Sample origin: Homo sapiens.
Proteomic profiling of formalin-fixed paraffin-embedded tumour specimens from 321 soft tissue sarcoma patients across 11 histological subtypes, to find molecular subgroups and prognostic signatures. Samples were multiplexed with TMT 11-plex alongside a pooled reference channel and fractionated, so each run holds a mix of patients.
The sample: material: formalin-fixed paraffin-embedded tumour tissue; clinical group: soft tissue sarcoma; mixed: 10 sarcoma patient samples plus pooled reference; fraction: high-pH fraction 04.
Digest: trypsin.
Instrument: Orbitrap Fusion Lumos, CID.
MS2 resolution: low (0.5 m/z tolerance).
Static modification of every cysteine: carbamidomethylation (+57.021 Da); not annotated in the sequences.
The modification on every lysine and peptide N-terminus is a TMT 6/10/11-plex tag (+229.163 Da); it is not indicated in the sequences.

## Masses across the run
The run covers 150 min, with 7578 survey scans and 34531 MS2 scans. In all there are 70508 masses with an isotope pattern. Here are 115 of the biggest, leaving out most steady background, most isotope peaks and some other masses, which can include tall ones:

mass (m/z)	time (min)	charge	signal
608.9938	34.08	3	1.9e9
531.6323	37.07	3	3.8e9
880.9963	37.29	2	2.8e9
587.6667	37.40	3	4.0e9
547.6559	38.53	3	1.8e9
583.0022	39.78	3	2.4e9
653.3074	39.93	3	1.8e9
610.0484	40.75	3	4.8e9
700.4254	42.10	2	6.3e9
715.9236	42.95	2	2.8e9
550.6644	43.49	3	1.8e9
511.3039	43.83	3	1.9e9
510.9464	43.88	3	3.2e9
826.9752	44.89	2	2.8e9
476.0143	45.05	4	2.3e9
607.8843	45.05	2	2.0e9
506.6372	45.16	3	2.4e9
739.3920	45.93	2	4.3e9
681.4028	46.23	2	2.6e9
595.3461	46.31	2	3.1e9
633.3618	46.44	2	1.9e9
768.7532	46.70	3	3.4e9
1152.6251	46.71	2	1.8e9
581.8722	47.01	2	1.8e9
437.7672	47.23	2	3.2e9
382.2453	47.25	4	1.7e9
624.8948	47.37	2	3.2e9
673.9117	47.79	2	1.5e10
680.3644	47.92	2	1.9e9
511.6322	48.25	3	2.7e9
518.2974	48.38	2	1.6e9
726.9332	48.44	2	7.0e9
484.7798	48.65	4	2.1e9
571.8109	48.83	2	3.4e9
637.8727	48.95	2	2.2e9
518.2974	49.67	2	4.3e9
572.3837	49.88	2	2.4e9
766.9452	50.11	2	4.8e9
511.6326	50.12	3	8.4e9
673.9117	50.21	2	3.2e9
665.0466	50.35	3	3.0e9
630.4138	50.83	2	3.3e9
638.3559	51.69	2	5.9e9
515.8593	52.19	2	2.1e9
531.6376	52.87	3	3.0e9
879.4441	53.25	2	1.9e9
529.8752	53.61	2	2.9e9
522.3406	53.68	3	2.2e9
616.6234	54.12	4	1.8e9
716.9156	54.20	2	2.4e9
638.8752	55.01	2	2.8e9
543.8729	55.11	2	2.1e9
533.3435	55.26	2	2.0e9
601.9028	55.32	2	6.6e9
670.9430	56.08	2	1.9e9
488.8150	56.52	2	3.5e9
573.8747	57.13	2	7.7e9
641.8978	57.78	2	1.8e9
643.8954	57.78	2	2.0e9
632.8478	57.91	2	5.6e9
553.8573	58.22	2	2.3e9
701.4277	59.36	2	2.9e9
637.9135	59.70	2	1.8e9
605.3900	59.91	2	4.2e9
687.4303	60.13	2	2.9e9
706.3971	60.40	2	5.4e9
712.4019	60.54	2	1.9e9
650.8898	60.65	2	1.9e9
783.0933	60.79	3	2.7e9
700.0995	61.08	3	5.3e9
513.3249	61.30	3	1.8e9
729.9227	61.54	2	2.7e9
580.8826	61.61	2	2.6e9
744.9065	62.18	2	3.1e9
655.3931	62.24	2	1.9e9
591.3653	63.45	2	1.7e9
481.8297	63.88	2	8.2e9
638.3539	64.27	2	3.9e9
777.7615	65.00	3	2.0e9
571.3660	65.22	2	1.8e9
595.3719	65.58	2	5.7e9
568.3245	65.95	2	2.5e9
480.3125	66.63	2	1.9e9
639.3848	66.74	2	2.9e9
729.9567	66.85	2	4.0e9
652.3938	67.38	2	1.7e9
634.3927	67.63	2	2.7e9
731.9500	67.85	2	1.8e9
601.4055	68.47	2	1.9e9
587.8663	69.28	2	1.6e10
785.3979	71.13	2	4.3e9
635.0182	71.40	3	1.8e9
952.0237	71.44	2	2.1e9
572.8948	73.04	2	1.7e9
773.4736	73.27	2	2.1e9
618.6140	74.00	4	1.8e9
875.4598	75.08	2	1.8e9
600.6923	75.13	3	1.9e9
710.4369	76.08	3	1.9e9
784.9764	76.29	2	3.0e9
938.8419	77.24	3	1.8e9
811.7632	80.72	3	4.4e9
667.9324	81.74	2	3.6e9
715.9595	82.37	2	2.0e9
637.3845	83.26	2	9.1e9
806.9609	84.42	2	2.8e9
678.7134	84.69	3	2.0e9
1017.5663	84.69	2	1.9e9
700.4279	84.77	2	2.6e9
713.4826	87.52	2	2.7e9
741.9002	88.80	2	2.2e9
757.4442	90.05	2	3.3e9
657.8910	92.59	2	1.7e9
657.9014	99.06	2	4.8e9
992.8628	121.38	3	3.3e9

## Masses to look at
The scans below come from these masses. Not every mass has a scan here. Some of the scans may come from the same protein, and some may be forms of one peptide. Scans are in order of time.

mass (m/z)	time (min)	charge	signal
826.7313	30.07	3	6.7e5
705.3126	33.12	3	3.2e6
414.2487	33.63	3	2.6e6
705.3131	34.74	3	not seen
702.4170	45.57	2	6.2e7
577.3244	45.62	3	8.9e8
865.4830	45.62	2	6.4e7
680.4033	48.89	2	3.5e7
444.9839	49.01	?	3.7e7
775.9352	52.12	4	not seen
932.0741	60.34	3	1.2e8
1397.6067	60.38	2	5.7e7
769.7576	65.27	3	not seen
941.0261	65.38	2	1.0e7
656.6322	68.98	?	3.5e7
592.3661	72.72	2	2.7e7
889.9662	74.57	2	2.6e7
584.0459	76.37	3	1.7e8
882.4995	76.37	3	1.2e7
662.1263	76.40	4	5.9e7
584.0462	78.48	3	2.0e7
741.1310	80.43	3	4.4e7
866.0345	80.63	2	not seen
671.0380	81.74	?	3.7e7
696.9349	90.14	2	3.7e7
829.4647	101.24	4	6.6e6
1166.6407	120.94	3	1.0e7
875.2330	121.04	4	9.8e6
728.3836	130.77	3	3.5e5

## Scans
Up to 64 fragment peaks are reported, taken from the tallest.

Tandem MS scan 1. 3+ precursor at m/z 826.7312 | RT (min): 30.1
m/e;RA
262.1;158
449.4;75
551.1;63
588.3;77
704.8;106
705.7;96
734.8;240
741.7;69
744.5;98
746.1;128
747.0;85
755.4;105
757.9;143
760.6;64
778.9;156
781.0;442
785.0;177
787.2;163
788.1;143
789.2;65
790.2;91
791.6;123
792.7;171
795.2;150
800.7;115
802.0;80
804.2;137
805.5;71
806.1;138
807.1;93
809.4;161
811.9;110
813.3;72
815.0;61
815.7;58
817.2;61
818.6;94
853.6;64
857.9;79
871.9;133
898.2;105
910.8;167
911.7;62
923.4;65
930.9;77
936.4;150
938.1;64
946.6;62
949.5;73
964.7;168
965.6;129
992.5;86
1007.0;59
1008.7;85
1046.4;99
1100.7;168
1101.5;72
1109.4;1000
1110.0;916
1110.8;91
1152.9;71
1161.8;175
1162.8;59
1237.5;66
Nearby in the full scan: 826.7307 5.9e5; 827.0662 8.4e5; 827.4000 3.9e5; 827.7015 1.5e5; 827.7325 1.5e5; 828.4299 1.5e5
Annotation: 262.1 y2 | 551.1 y5 | 923.4 y9 | 588.3 b3 | 778.9 b12++ | 871.9 b14++ | 964.7 b16++ | 1109.4 b19++
Assignment: TQEISRPNSPSEGEGESSDSR
Certainty: probable, 90%
Source protein: Arginine-glutamic acid dipeptide repeats protein (RERE, Q9P2R6)

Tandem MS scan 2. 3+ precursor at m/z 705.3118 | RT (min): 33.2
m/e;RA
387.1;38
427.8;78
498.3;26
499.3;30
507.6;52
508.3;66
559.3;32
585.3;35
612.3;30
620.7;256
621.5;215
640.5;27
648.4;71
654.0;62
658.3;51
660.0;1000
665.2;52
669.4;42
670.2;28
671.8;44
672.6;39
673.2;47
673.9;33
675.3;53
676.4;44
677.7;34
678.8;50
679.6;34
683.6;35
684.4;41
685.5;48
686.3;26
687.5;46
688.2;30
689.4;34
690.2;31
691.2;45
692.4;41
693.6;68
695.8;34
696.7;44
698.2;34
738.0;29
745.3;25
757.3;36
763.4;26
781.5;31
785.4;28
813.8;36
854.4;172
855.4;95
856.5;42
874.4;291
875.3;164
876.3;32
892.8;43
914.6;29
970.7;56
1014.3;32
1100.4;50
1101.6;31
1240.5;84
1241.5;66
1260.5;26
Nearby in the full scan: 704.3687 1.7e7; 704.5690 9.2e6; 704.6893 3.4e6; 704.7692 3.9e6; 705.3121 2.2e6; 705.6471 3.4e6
Annotation: 585.3 y4 | 757.3 y6 | 854.4 y7 | 1014.3 y8 | 1240.5 y10 | 620.7 y10++ | 685.5 y11++ | 498.3 b3 | 658.3 b4 | 745.3 b5 | 874.4 b6 | 1100.4 b8 | 1260.5 b9 | 855.4 y7 iso1 | 875.3 b6 iso1 | 1101.6 b8 iso1 | 1241.5 y10 iso1
Assignment: GPNCSEPECPGN[Deamidated]CHLR
Certainty: probable, 95%
Source protein: Tenascin (TNC, P24821)

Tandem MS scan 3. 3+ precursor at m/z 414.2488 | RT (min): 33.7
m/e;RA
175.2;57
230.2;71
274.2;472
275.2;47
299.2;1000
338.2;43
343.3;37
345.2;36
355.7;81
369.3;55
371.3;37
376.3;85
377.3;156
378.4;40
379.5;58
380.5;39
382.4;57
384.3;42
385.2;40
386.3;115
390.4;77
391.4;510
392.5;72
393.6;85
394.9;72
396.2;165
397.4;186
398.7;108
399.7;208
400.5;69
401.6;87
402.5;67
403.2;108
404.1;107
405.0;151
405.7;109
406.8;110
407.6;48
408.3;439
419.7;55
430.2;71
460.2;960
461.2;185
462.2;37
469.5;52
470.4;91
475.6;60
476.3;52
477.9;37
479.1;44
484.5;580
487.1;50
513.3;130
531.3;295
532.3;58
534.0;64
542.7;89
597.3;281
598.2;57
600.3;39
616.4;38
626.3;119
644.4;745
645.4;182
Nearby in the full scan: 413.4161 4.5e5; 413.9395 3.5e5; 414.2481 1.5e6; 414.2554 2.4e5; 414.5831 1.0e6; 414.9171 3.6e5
Annotation: 175.2 y1 | 274.2 y2 | 403.2 y3 | 460.2 y4 | 597.3 y5 | 299.2 y5++ | 355.7 y6++ | 430.2 b2 | 531.3 b3 | 644.4 b4 | 391.4 b5++ | 484.5 b7++ | 397.4 y7-H2O++ | 513.3 b3-H2O | 408.3 p-H2O+++ | 461.2 y4 iso1 | 532.3 b3 iso1 | 598.2 y5 iso1 | 645.4 b4 iso1
Assignment: TVTLHGEVR
Certainty: secure, 99%
Source protein: Tenascin (TNC, P24821)

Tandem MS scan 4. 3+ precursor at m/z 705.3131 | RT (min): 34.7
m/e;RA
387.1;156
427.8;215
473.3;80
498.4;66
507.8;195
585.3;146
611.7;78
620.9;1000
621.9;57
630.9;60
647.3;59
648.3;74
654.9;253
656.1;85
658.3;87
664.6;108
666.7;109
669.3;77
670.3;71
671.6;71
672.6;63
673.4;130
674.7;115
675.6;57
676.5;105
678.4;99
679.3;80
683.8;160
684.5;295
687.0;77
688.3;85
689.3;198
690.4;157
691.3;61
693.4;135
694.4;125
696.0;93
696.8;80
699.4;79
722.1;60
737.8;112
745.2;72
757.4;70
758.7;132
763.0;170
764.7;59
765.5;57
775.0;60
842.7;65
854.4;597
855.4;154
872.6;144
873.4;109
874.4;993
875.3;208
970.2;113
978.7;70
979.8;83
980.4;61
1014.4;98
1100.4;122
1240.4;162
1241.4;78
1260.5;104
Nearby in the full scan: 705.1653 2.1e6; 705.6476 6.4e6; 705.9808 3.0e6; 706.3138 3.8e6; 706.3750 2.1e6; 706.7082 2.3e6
Same precursor as scan 2, but 2 min later. Shared peaks include scan 2's b8, b9, y4, y6, y7, y8, y10 and y10++.
Annotation: 585.3 y4 | 757.4 y6 | 854.4 y7 | 427.8 y7++ | 1014.4 y8 | 507.8 y8++ | 1240.4 y10 | 620.9 y10++ | 498.4 b3 | 658.3 b4 | 745.2 b5 | 874.4 b6 | 1100.4 b8 | 1260.5 b9 | 630.9 b9++ | 765.5 b12++ | 855.4 y7 iso1 | 875.3 b6 iso1 | 1241.4 y10 iso1
Assignment: GPNCSEPECPGN[Deamidated]CHLR
Certainty: probable, 90%
Source protein: Tenascin (TNC, P24821)

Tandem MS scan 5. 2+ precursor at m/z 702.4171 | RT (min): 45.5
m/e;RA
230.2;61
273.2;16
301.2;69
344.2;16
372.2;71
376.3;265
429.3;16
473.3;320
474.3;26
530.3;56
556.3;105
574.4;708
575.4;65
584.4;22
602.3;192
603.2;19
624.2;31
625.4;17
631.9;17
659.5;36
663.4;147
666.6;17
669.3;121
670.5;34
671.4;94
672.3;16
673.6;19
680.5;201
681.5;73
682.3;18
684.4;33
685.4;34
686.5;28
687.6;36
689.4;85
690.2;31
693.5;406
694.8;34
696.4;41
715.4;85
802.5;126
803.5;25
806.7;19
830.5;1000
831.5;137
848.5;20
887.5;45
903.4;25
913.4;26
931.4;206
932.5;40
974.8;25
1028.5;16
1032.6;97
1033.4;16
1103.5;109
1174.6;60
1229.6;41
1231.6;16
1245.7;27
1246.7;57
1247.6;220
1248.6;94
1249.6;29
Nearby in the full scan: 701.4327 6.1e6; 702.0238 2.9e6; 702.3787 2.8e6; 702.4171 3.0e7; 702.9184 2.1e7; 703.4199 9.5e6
Annotation: 376.3 y1 | 574.4 y3 | 689.4 y4 | 802.5 y5 | 1032.6 y7 | 1103.5 y8 | 301.2 b1 | 372.2 b2 | 602.3 b4 | 715.4 b5 | 830.5 b6 | 1028.5 b8 | 556.3 y3-H2O | 671.4 y4-H2O | 584.4 b4-H2O | 273.2 a1 | 344.2 a2 | 903.4 a7 | 473.3 y2 or b3 | 931.4 y6 or b7 | 693.5 p-H2O++ | 575.4 y3 iso1 | 603.2 b4 iso1 | 690.2 y4 iso1 | 803.5 y5 iso1 | 831.5 b6 iso1 | 1033.4 y7 iso1
Assignment: AATELDTPK
Certainty: secure, 99%
Source protein: Tenascin (TNC, P24821)

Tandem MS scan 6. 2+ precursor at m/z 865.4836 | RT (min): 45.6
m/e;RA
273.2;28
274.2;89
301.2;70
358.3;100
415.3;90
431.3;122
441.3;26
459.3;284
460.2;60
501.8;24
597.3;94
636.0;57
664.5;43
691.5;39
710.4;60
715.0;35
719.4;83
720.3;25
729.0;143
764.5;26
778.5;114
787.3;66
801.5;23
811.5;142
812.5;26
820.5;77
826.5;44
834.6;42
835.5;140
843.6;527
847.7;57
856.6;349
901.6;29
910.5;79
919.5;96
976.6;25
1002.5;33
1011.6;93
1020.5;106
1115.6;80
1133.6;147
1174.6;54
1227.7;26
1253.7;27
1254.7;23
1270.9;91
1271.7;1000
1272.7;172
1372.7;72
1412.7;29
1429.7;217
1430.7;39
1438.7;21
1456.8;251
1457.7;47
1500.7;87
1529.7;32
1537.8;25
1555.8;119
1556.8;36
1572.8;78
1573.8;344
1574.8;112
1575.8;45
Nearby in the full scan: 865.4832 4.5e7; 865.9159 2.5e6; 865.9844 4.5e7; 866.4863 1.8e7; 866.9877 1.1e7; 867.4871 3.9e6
Relative to scan 3, the neutral mass is about 489.23 Da heavier. Recurring here: scan 3's y2, y4 and y5. Moved by the same mass, divided by the ion's charge: scan 3's b2 to 919.5 (b7 here), b3 to 1020.5 (b8 here), b4 to 1133.6 (b9 here), b7++ to 729.0 (b12++ here).
Annotation: 274.2 y2 | 460.2 y4 | 597.3 y5 | 710.4 y6 | 811.5 y7 | 910.5 y8 | 1011.6 y9 | 1174.6 y10 | 1271.7 y11 | 1372.7 y12 | 1429.7 y13 | 301.2 b1 | 358.3 b2 | 459.3 b3 | 719.4 b5 | 820.5 b6 | 919.5 b7 | 1020.5 b8 | 1133.6 b9 | 1270.9 b10 | 1456.8 b12 | 729.0 b12++ | 1555.8 b13 | 778.5 b13++ | 1253.7 y11-H2O | 1412.7 y13-NH3 | 441.3 b3-H2O | 901.6 b7-H2O | 1002.5 b8-H2O | 1115.6 b9-H2O | 1438.7 b12-H2O | 1537.8 b13-H2O | 273.2 a1 | 431.3 a3 | 691.5 a5 | 856.6 p-H2O++ | 720.3 b5 iso1 | 812.5 y7 iso1 | 1272.7 y11 iso1 | 1430.7 y13 iso1 | 1457.7 b12 iso1 | 1556.8 b13 iso1
Assignment: AGTPYTVTLHGEVR
Certainty: secure, 99%
Source protein: Tenascin (TNC, P24821)

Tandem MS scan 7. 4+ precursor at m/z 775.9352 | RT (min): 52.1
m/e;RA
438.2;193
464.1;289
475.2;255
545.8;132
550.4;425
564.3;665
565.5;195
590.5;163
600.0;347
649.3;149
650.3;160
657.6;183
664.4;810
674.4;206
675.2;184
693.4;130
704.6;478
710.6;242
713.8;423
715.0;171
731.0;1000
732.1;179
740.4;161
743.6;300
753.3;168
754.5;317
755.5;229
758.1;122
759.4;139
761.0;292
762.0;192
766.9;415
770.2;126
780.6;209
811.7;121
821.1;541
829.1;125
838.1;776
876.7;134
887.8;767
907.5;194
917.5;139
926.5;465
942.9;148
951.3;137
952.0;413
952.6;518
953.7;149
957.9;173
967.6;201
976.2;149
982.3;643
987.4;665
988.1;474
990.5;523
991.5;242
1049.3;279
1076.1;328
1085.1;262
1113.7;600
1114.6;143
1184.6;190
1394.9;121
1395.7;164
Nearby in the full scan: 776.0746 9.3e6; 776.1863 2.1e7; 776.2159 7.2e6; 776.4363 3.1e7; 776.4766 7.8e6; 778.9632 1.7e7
Annotation: none
Assignment: no confident match

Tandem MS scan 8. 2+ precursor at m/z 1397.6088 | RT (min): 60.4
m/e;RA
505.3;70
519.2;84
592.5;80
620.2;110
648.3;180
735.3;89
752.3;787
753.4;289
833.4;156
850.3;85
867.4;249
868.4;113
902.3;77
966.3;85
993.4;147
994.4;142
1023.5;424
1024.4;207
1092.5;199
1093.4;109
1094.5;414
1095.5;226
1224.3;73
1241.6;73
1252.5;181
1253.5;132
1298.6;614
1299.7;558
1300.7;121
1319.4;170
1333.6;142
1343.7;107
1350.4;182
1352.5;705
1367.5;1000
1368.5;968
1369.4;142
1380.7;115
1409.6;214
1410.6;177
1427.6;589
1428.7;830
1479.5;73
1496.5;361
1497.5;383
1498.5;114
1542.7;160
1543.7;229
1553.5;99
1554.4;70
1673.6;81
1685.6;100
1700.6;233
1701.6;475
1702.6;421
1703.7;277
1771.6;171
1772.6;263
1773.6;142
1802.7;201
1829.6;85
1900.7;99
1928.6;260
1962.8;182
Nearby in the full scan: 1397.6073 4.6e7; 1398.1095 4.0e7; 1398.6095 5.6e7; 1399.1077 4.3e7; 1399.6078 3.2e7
Annotation: 505.3 y2 | 592.5 y3 | 752.3 y4 | 867.4 y5 | 966.3 y6 | 1023.5 y7 | 1094.5 y8 | 1241.6 y9 | 1298.6 y10 | 1427.6 y11 | 1542.7 y12 | 1702.6 y13 | 519.2 b2 | 648.3 b3 | 833.4 b5 | 993.4 b6 | 1092.5 b7 | 1252.5 b8 | 1367.5 b9 | 1496.5 b10 | 1553.5 b11 | 1700.6 b12 | 1771.6 b13 | 735.3 y4-NH3 | 850.3 y5-NH3 | 1409.6 y11-H2O | 1685.6 y13-NH3 | 1350.4 b9-NH3 | 1479.5 b10-NH3 | 620.2 a3 | 1224.3 a8 | 753.4 y4 iso1 | 868.4 y5 iso1 | 1024.4 y7 iso1 | 1093.4 b7 iso1 | 1095.5 y8 iso1 | 1253.5 b8 iso1 | 1299.7 y10 iso1 | 1368.5 b9 iso1 | 1497.5 b10 iso1 | 1554.4 b11 iso1 | 1703.7 y13 iso1
Assignment: CEEGQCVCDEGFAGVDCSEK
Certainty: secure, 99%
Source protein: Tenascin (TNC, P24821)

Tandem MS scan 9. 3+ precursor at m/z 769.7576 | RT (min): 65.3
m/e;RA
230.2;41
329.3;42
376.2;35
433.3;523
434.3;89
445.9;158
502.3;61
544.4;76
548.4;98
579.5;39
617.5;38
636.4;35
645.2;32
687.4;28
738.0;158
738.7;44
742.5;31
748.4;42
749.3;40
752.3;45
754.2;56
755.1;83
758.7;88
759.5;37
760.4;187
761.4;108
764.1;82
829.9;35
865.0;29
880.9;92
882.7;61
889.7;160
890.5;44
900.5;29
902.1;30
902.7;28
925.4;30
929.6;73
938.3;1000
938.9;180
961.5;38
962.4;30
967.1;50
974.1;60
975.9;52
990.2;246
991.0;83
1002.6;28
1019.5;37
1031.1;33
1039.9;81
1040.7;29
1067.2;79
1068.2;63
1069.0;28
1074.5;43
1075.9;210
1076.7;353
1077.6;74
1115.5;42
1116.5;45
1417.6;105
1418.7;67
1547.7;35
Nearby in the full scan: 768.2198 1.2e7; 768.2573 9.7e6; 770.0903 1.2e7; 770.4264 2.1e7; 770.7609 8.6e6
Annotation: 376.2 y1 | 433.3 y2 | 548.4 y3 | 445.9 y5++ | 1019.5 y6 | 1547.7 y11 | 882.7 y13++ | 990.2 y15++ | 329.3 b1 | 544.4 b3 | 760.4 b5 | 961.5 b7 | 1074.5 b8 | 1417.6 b11 | 880.9 b13++ | 938.3 b14++ | 687.4 y4-NH3 | 1002.6 y6-NH3 | 1115.5 y7-NH3 | 742.5 b5-H2O | 764.1 p-H2O+++ | 434.3 y2 iso1 | 761.4 b5 iso1 | 962.4 b7 iso1 | 1418.7 b11 iso1
Assignment: VSQTDNSITLEWRN[Deamidated]GK
Certainty: secure, 99%
Source protein: Tenascin (TNC, P24821)

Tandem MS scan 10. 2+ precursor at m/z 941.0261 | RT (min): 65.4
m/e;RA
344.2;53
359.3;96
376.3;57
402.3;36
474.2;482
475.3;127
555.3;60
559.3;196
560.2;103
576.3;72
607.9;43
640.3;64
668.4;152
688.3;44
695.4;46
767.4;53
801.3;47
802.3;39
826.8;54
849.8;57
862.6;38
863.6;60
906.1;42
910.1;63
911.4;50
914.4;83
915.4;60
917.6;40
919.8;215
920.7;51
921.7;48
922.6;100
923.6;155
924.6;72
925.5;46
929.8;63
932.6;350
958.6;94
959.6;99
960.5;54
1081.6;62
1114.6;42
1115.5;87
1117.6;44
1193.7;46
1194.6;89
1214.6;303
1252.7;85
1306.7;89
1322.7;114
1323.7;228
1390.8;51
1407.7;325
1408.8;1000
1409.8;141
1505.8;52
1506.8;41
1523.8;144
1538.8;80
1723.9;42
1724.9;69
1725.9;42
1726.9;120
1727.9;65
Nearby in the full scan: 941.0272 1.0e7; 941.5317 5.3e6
Annotation: 559.3 y5 | 688.3 y6 | 801.3 y7 | 914.4 y8 | 1114.6 y10 | 1407.7 y13 | 359.3 b1 | 474.2 b2 | 767.4 b5 | 1193.7 b9 | 1322.7 b10 | 1390.8 y13-NH3 | 695.4 y13-H2O++ | 1505.8 y14-NH3 | 475.3 b2 iso1 | 915.4 y8 iso1 | 1506.8 y14-NH3 iso1
Assignment: EN[Deamidated]GVHSLIIEPVTSR
Certainty: secure, 98%
Source protein: Palladin (PALLD, Q8WX93)

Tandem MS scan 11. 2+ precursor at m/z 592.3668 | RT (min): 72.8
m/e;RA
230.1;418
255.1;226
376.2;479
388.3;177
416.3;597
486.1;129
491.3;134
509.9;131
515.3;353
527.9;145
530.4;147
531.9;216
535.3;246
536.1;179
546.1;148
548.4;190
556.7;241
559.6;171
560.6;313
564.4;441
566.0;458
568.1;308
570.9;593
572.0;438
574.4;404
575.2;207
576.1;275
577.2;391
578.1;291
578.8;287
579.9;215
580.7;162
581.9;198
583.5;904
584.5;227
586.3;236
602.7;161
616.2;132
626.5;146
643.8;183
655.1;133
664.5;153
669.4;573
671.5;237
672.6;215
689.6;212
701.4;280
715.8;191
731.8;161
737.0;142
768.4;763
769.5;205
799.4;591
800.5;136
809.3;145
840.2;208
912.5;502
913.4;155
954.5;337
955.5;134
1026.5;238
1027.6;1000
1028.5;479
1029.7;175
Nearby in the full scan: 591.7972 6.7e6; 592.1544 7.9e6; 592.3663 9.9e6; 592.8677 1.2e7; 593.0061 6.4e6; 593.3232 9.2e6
Annotation: 669.4 y6 | 768.4 y7 | 416.3 b1 | 515.3 b2 | 671.5 b4 | 799.4 b5 | 912.5 b6 | 255.1 y2-NH3 | 388.3 a1 | 583.5 p-H2O++ | 769.5 y7 iso1 | 800.5 b5 iso1 | 913.4 b6 iso1
Assignment: WVGVQLPR
Certainty: secure, 99%
Source protein: Tenascin (TNC, P24821)

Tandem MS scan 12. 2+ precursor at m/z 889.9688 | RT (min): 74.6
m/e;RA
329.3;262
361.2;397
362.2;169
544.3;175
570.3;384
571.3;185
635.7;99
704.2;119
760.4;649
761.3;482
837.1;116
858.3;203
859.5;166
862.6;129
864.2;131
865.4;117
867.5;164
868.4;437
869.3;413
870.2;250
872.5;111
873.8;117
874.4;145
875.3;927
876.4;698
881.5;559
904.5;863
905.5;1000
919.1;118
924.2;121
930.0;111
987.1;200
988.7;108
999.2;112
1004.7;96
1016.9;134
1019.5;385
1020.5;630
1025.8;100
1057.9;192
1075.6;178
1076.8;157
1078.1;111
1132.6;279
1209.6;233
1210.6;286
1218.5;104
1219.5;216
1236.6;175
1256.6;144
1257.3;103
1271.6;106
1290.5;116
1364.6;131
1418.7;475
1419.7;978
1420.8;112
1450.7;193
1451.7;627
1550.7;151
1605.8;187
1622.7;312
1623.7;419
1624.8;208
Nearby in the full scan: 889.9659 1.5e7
Compared with scan 9, the neutral mass is about 528.33 Da lighter. The peaks in common include scan 9's b1, b3 and b5. Shifted by that mass: that scan's y11 to 1019.5 (y8 here).
Annotation: 361.2 y2 | 704.2 y5 | 904.5 y7 | 1019.5 y8 | 1450.7 y12 | 329.3 b1 | 544.3 b3 | 760.4 b5 | 875.3 b6 | 1075.6 b8 | 1418.7 b11 | 1271.6 b10-H2O
Assignment: VSQTDN[Deamidated]SITLEWR
Certainty: secure, 99%
Source protein: Tenascin (TNC, P24821)

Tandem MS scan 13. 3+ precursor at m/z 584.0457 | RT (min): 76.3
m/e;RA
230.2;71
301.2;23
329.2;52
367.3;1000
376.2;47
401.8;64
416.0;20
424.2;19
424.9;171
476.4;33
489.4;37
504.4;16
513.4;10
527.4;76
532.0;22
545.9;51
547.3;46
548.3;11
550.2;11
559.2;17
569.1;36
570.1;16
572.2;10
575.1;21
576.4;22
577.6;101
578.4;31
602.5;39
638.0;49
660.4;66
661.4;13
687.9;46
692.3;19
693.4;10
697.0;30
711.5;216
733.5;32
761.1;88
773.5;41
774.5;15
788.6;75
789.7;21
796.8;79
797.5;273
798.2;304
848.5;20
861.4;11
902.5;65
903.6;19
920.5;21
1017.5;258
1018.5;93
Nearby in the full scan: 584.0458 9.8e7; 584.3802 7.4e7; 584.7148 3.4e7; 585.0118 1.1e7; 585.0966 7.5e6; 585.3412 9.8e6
Annotation: 376.2 y1 | 733.5 y2 | 367.3 y2++ | 848.5 y3 | 424.9 y3++ | 489.4 y4++ | 545.9 y5++ | 602.5 y6++ | 638.0 y7++ | 711.5 y8++ | 329.2 b1 | 476.4 b2 | 547.3 b3 | 660.4 b4 | 773.5 b5 | 902.5 b6 | 1017.5 b7 | 687.9 b8++ | 301.2 a1 | 548.3 b3 iso1 | 661.4 b4 iso1 | 774.5 b5 iso1 | 903.6 b6 iso1 | 1018.5 b7 iso1
Assignment: VFAILEN[Deamidated]KK
Certainty: secure, 99%
Source protein: Tenascin (TNC, P24821)

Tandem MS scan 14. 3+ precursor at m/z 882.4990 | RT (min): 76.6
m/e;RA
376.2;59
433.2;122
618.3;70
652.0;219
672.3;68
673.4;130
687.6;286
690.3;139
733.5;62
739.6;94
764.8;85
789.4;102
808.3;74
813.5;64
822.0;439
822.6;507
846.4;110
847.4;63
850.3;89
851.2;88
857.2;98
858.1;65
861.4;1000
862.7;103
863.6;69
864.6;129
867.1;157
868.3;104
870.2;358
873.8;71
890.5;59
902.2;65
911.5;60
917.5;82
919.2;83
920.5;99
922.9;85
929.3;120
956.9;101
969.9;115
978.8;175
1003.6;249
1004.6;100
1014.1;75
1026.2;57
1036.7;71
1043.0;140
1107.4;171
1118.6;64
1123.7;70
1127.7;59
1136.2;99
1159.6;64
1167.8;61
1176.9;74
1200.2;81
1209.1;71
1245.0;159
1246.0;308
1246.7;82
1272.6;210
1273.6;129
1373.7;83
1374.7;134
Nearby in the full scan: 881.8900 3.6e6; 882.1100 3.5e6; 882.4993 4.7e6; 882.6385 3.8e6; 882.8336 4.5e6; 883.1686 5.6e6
Annotation: 376.2 y1 | 433.2 y2 | 690.3 y4 | 789.4 y5 | 890.5 y6 | 1003.6 y7 | 1118.6 y8 | 1272.6 y10 | 652.0 b8++ | 1373.7 b9 | 687.6 b9++ | 764.8 b11++ | 822.0 b12++ | 929.3 b14++ | 978.8 b15++ | 1043.0 b16++ | 1107.4 b17++ | 1004.6 y7 iso1 | 1273.6 y10 iso1
Assignment: FFRPHFLQAPGDLTVQEGK
Certainty: secure, 99%
Source protein: Palladin (PALLD, Q8WX93)

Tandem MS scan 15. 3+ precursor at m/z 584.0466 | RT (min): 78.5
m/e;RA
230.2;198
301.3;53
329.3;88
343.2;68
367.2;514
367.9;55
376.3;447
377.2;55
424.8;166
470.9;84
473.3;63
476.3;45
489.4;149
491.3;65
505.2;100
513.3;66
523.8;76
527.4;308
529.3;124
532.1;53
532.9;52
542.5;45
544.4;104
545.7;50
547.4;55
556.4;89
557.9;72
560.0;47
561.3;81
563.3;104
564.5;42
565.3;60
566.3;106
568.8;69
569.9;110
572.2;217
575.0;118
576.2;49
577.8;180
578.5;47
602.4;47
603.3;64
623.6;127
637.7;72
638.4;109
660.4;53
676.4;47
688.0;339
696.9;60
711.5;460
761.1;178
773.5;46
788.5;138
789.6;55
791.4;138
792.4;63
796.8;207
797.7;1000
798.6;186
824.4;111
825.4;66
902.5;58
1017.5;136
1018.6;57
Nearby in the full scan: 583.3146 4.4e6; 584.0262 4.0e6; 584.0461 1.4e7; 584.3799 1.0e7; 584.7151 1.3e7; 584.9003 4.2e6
The same precursor as scan 13, but 2 min later. Shared peaks include scan 13's b7, b8++, y1, y2++, y3++, y4++, y6++ and y8++.
Annotation: 376.3 y1 | 367.2 y2++ | 424.8 y3++ | 489.4 y4++ | 602.4 y6++ | 711.5 y8++ | 329.3 b1 | 476.3 b2 | 547.4 b3 | 660.4 b4 | 773.5 b5 | 902.5 b6 | 1017.5 b7 | 688.0 b8++ | 529.3 b3-H2O | 301.3 a1 | 377.2 y1 iso1 | 1018.6 b7 iso1
Assignment: VFAILEN[Deamidated]KK
Certainty: secure, 99%
Source protein: Tenascin (TNC, P24821)

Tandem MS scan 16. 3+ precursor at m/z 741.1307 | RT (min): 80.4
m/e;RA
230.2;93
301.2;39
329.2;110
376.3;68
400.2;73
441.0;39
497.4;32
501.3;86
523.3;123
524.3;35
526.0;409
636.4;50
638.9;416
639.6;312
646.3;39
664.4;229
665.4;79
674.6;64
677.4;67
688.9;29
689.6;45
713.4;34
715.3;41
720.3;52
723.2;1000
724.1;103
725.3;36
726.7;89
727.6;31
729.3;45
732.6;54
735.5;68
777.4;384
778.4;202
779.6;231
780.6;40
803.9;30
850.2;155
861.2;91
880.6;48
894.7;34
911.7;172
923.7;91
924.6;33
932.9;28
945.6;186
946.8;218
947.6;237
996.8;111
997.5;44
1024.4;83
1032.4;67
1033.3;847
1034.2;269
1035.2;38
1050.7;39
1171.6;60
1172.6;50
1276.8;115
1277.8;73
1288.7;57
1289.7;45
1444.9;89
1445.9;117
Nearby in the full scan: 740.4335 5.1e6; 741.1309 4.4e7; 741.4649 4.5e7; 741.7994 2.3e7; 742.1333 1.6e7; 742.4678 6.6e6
Annotation: 376.3 y1 | 523.3 y2 | 880.6 y3 | 441.0 y3++ | 497.4 y4++ | 1050.7 y5 | 526.0 y5++ | 1276.8 y7 | 638.9 y7++ | 674.6 y8++ | 1444.9 y9 | 723.2 y9++ | 779.6 y10++ | 861.2 y11++ | 911.7 y12++ | 329.2 b1 | 400.2 b2 | 501.3 b3 | 664.4 b4 | 777.4 b5 | 945.6 b7 | 1171.6 b9 | 850.2 b12++ | 923.7 b13++ | 301.2 a1 | 636.4 a4 | 524.3 y2 iso1 | 778.4 b5 iso1 | 1172.6 b9 iso1 | 1277.8 y7 iso1
Assignment: VATYLPAPEGLKFK
Certainty: secure, 99%
Source protein: Tenascin (TNC, P24821)

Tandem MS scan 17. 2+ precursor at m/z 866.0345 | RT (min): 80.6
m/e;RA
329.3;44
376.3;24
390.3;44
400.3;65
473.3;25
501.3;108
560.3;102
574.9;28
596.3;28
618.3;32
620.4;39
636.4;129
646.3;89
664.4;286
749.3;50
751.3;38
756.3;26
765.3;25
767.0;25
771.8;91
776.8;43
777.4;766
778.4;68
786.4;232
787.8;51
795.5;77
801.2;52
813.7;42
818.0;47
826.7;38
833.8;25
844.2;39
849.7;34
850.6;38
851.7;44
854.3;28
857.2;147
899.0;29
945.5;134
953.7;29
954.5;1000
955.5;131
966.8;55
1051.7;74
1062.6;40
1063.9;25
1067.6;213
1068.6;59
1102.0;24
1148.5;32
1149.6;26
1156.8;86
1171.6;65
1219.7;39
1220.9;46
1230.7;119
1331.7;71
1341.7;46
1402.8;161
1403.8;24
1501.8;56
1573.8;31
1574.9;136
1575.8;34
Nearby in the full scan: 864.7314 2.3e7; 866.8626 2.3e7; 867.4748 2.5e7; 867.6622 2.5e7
Annotation: none
Assignment: no reliable match

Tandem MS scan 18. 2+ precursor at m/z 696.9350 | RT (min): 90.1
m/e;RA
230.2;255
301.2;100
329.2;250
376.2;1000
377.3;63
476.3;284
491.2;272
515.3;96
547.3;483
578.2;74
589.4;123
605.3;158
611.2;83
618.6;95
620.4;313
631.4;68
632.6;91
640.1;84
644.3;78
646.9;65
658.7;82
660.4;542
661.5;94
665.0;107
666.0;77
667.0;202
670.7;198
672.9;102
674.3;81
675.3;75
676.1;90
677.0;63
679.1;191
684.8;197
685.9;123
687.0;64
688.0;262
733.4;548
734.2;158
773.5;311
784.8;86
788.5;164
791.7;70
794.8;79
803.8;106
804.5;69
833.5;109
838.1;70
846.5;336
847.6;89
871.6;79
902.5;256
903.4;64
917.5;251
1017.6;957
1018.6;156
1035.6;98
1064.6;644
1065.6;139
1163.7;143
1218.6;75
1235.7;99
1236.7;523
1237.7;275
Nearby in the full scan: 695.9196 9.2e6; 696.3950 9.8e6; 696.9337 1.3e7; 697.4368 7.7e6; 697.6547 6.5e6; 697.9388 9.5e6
Compared with scan 13, this peptide measures about 357.26 Da lighter. Recurring here: that scan's b1, b2, b3, b4, b5, b6, b7 and y1. Shifted by that mass: scan 13's y3 to 491.2 (y2 here).
Annotation: 376.2 y1 | 491.2 y2 | 620.4 y3 | 733.4 y4 | 846.5 y5 | 917.5 y6 | 1064.6 y7 | 329.2 b1 | 476.3 b2 | 547.3 b3 | 660.4 b4 | 773.5 b5 | 902.5 b6 | 1017.6 b7 | 301.2 a1 | 688.0 p-H2O++ | 377.3 y1 iso1 | 661.5 b4 iso1 | 734.2 y4 iso1 | 847.6 y5 iso1 | 903.4 b6 iso1 | 1018.6 b7 iso1 | 1065.6 y7 iso1
Assignment: VFAILEN[Deamidated]K
Certainty: secure, 99%
Source protein: Tenascin (TNC, P24821)

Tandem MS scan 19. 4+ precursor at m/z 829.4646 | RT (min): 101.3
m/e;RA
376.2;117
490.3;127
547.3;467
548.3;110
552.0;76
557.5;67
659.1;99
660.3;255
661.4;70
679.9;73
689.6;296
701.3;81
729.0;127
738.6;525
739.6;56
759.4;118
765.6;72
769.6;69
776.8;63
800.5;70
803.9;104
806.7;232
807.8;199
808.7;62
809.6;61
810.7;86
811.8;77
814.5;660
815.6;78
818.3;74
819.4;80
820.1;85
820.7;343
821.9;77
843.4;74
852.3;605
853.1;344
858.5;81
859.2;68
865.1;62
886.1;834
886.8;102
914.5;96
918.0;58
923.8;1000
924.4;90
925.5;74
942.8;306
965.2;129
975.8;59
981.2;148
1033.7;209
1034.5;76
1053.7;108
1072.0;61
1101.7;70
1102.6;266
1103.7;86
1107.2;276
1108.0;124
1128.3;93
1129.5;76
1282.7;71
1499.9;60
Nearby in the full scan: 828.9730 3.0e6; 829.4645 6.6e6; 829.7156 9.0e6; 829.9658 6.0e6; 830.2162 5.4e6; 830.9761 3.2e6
Annotation: 376.2 y1 | 490.3 y2 | 547.3 y3 | 660.3 y4 | 759.4 y5 | 858.5 y6 | 1102.6 y8 | 552.0 y8++ | 729.0 y15+++ | 852.3 b10++ | 965.2 b12++ | 1033.7 b13++ | 689.6 b13+++ | 1107.2 b14++ | 738.6 b14+++ | 820.1 b16+++ | 886.1 b18+++ | 923.8 b19+++ | 942.8 b20+++ | 548.3 y3 iso1 | 661.4 y4 iso1 | 1103.7 y8 iso1
Assignment: EFIYYADVKDPEHFPFVVLGNK
Certainty: secure, 99%
Source protein: Ras-related protein Rab-9B (RAB9B, Q9NP90)

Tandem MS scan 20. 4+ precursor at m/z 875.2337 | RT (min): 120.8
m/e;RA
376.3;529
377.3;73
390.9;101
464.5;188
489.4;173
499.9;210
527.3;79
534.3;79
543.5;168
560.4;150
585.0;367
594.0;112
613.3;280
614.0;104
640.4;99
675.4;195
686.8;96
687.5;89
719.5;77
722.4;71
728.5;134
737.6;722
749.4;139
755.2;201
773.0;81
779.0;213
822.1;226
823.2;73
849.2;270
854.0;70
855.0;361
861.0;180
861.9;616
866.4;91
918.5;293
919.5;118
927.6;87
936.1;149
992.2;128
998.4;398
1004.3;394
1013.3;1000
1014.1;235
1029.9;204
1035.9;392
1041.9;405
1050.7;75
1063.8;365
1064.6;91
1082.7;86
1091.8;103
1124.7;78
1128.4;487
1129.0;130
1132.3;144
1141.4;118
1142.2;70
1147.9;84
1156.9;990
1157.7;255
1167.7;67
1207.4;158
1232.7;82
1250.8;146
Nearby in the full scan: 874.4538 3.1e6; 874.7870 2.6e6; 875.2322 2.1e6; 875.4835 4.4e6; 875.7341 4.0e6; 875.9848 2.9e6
Annotation: 376.3 y1 | 489.4 y2 | 560.4 y3 | 675.4 y4 | 918.5 y6 | 1013.3 y17++ | 1063.8 y18++ | 1128.4 y19++ | 1156.9 y20++ | 1207.4 y21++ | 1250.8 y22++ | 527.3 b3 | 640.4 b4 | 927.6 b7 | 737.6 b13++ | 1041.9 b19++ | 1091.8 b20++ | 1141.4 b21++ | 1082.7 b20-H2O++ | 1132.3 b21-H2O++ | 1167.7 b22-H2O++ | 543.5 b9++ or y3-NH3 | 377.3 y1 iso1 | 919.5 y6 iso1
Assignment: TPVLSAEASTGETPNLGEVVVAEVGWDALK
Certainty: secure, 99%
Source protein: Tenascin (TNC, P24821)

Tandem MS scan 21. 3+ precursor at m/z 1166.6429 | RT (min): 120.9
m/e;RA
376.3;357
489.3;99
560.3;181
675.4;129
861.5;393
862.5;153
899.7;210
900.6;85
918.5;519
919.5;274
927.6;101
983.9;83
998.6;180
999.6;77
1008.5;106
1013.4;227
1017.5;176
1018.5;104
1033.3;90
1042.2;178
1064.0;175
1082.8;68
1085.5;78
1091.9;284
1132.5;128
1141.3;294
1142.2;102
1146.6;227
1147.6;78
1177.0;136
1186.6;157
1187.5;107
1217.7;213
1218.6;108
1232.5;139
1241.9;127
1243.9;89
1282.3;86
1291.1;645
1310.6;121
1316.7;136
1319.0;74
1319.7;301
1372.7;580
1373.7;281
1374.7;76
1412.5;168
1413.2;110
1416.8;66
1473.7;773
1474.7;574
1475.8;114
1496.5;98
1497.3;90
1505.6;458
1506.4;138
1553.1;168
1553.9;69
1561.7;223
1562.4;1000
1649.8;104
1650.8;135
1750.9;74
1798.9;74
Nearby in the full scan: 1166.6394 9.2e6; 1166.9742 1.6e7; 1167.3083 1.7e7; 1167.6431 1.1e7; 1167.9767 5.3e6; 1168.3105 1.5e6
Same neutral mass as scan 20, at another charge and at about the same time. The peaks in common include scan 20's b21++, y1, y2, y3, y4, y6, y17++ and y18++.
Annotation: 376.3 y1 | 489.3 y2 | 560.3 y3 | 675.4 y4 | 861.5 y5 | 918.5 y6 | 1017.5 y7 | 1146.6 y8 | 1217.7 y9 | 1316.7 y10 | 1013.4 y17++ | 1064.0 y18++ | 927.6 b7 | 998.6 b8 | 1085.5 b9 | 1186.6 b10 | 1372.7 b12 | 1473.7 b13 | 899.7 b16++ | 1042.2 b19++ | 1091.9 b20++ | 1141.3 b21++ | 1177.0 b22++ | 1291.1 b24++ | 1319.0 b25++ | 1412.5 b26++ | 1505.6 b28++ | 1561.7 b29++ | 1082.8 b20-H2O++ | 862.5 y5 iso1 | 919.5 y6 iso1 | 1018.5 y7 iso1 | 1187.5 b10 iso1 | 1218.6 y9 iso1 | 1373.7 b12 iso1 | 1474.7 b13 iso1
Assignment: TPVLSAEASTGETPNLGEVVVAEVGWDALK
Certainty: secure, 99%
Source protein: Tenascin (TNC, P24821)

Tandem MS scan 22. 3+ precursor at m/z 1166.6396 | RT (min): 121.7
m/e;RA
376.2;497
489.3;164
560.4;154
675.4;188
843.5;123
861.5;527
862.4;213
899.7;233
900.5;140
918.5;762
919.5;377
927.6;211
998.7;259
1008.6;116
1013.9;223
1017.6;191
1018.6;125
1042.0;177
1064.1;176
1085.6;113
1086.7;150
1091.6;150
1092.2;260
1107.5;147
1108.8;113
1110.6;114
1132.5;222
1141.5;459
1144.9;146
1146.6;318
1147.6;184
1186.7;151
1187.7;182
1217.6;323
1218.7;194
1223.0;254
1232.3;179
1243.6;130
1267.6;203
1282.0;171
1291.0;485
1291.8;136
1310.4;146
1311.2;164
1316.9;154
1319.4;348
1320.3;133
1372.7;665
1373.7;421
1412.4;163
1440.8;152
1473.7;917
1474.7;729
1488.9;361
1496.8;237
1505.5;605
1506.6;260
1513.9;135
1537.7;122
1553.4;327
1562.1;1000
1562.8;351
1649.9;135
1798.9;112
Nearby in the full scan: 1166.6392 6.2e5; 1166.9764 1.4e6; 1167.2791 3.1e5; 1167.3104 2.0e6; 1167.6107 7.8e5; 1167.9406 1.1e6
The same neutral mass as scan 20, at another charge. Shared peaks include scan 20's b19++, b20++, b21++, y1, y2, y3, y4 and y6.
Annotation: 376.2 y1 | 489.3 y2 | 560.4 y3 | 675.4 y4 | 861.5 y5 | 918.5 y6 | 1017.6 y7 | 1146.6 y8 | 1217.6 y9 | 927.6 b7 | 998.7 b8 | 1085.6 b9 | 1186.7 b10 | 1243.6 b11 | 1372.7 b12 | 1473.7 b13 | 899.7 b16++ | 1042.0 b19++ | 1091.6 b20++ | 1141.5 b21++ | 1291.0 b24++ | 1319.4 b25++ | 1412.4 b26++ | 1505.5 b28++ | 1562.1 b29++ | 1232.3 b23-H2O++ | 1310.4 b25-H2O++ | 862.4 y5 iso1 | 919.5 y6 iso1 | 1018.6 y7 iso1 | 1147.6 y8 iso1 | 1218.7 y9 iso1 | 1373.7 b12 iso1 | 1474.7 b13 iso1
Assignment: TPVLSAEASTGETPNLGEVVVAEVGWDALK
Certainty: secure, 99%
Source protein: Tenascin (TNC, P24821)

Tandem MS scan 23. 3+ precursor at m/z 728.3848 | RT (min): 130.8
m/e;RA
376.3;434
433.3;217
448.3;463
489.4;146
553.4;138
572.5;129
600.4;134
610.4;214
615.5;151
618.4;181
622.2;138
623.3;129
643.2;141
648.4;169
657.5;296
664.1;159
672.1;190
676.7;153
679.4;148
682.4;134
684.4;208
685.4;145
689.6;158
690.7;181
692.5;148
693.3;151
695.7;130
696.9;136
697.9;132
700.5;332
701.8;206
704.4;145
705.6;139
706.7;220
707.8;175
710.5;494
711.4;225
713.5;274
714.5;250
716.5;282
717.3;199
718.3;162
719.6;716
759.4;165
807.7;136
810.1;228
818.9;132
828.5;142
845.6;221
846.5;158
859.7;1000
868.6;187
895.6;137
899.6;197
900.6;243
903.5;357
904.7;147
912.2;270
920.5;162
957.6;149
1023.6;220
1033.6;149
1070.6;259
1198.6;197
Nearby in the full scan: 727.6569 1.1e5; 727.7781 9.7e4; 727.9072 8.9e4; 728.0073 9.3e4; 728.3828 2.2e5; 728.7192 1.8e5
Annotation: 448.3 y3 | 648.4 y5 | 719.6 y6 | 1033.6 b7 | 689.6 b10++ | 818.9 b13++ | 868.6 b14++ | 912.2 b15++ | 553.4 b3-H2O | 700.5 b4-H2O | 859.7 b14-H2O++ | 920.5 b6 or y8
Assignment: EVIFSDITENSATVSWR
Certainty: uncertain, 60%
Source protein: Tenascin (TNC, P24821), if the peptide is right

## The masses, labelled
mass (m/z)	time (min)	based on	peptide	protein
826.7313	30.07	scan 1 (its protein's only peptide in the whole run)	TQEISRPNSPSEGEGESSDSR	RERE (rests on one peptide)
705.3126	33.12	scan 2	GPNCSEPECPGN[Deamidated]CHLR	TNC
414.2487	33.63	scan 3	TVTLHGEVR	TNC
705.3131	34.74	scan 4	GPNCSEPECPGN[Deamidated]CHLR	TNC
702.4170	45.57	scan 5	AATELDTPK	TNC
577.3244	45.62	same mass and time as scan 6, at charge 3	AGTPYTVTLHGEVR	TNC
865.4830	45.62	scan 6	AGTPYTVTLHGEVR	TNC
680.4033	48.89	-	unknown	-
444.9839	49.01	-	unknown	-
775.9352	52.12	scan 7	unknown	-
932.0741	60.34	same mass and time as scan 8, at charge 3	CEEGQCVCDEGFAGVDCSEK	TNC
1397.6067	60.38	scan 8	CEEGQCVCDEGFAGVDCSEK	TNC
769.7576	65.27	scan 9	VSQTDNSITLEWRN[Deamidated]GK	TNC
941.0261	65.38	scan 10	EN[Deamidated]GVHSLIIEPVTSR	PALLD
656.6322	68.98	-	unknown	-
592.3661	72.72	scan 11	WVGVQLPR	TNC
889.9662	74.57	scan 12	VSQTDN[Deamidated]SITLEWR	TNC
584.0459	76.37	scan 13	VFAILEN[Deamidated]KK	TNC
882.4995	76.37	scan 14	FFRPHFLQAPGDLTVQEGK	PALLD
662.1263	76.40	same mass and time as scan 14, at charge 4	FFRPHFLQAPGDLTVQEGK	PALLD
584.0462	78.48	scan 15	VFAILEN[Deamidated]KK	TNC
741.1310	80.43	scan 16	VATYLPAPEGLKFK	TNC
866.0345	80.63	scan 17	unknown	-
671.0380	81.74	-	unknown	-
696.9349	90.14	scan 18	VFAILEN[Deamidated]K	TNC
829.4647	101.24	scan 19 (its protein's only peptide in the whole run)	EFIYYADVKDPEHFPFVVLGNK	RAB9B (rests on one peptide)
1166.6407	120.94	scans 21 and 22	TPVLSAEASTGETPNLGEVVVAEVGWDALK	TNC
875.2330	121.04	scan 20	TPVLSAEASTGETPNLGEVVVAEVGWDALK	TNC
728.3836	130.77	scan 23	EVIFSDITENSATVSWR (uncertain)	TNC, if the peptide is right

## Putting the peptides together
- Scans 2, 3, 4, 5, 6, 8, 9, 11, 12, 13, 15, 16, 18, 20, 21 and 22: 12 peptides of Tenascin (TNC, P24821). These scans cover residues 182-197, 356-375, 692-700, 708-721, 902-917, 981-989, 1026-1033, 1153-1182 and 1318-1331 of its 2201 residues. Scan 23 may belong here too.
- Scans 10 and 14: 2 peptides of Palladin (PALLD, Q8WX93). These scans cover residues 1132-1150 and 1187-1201 of its 1383 residues.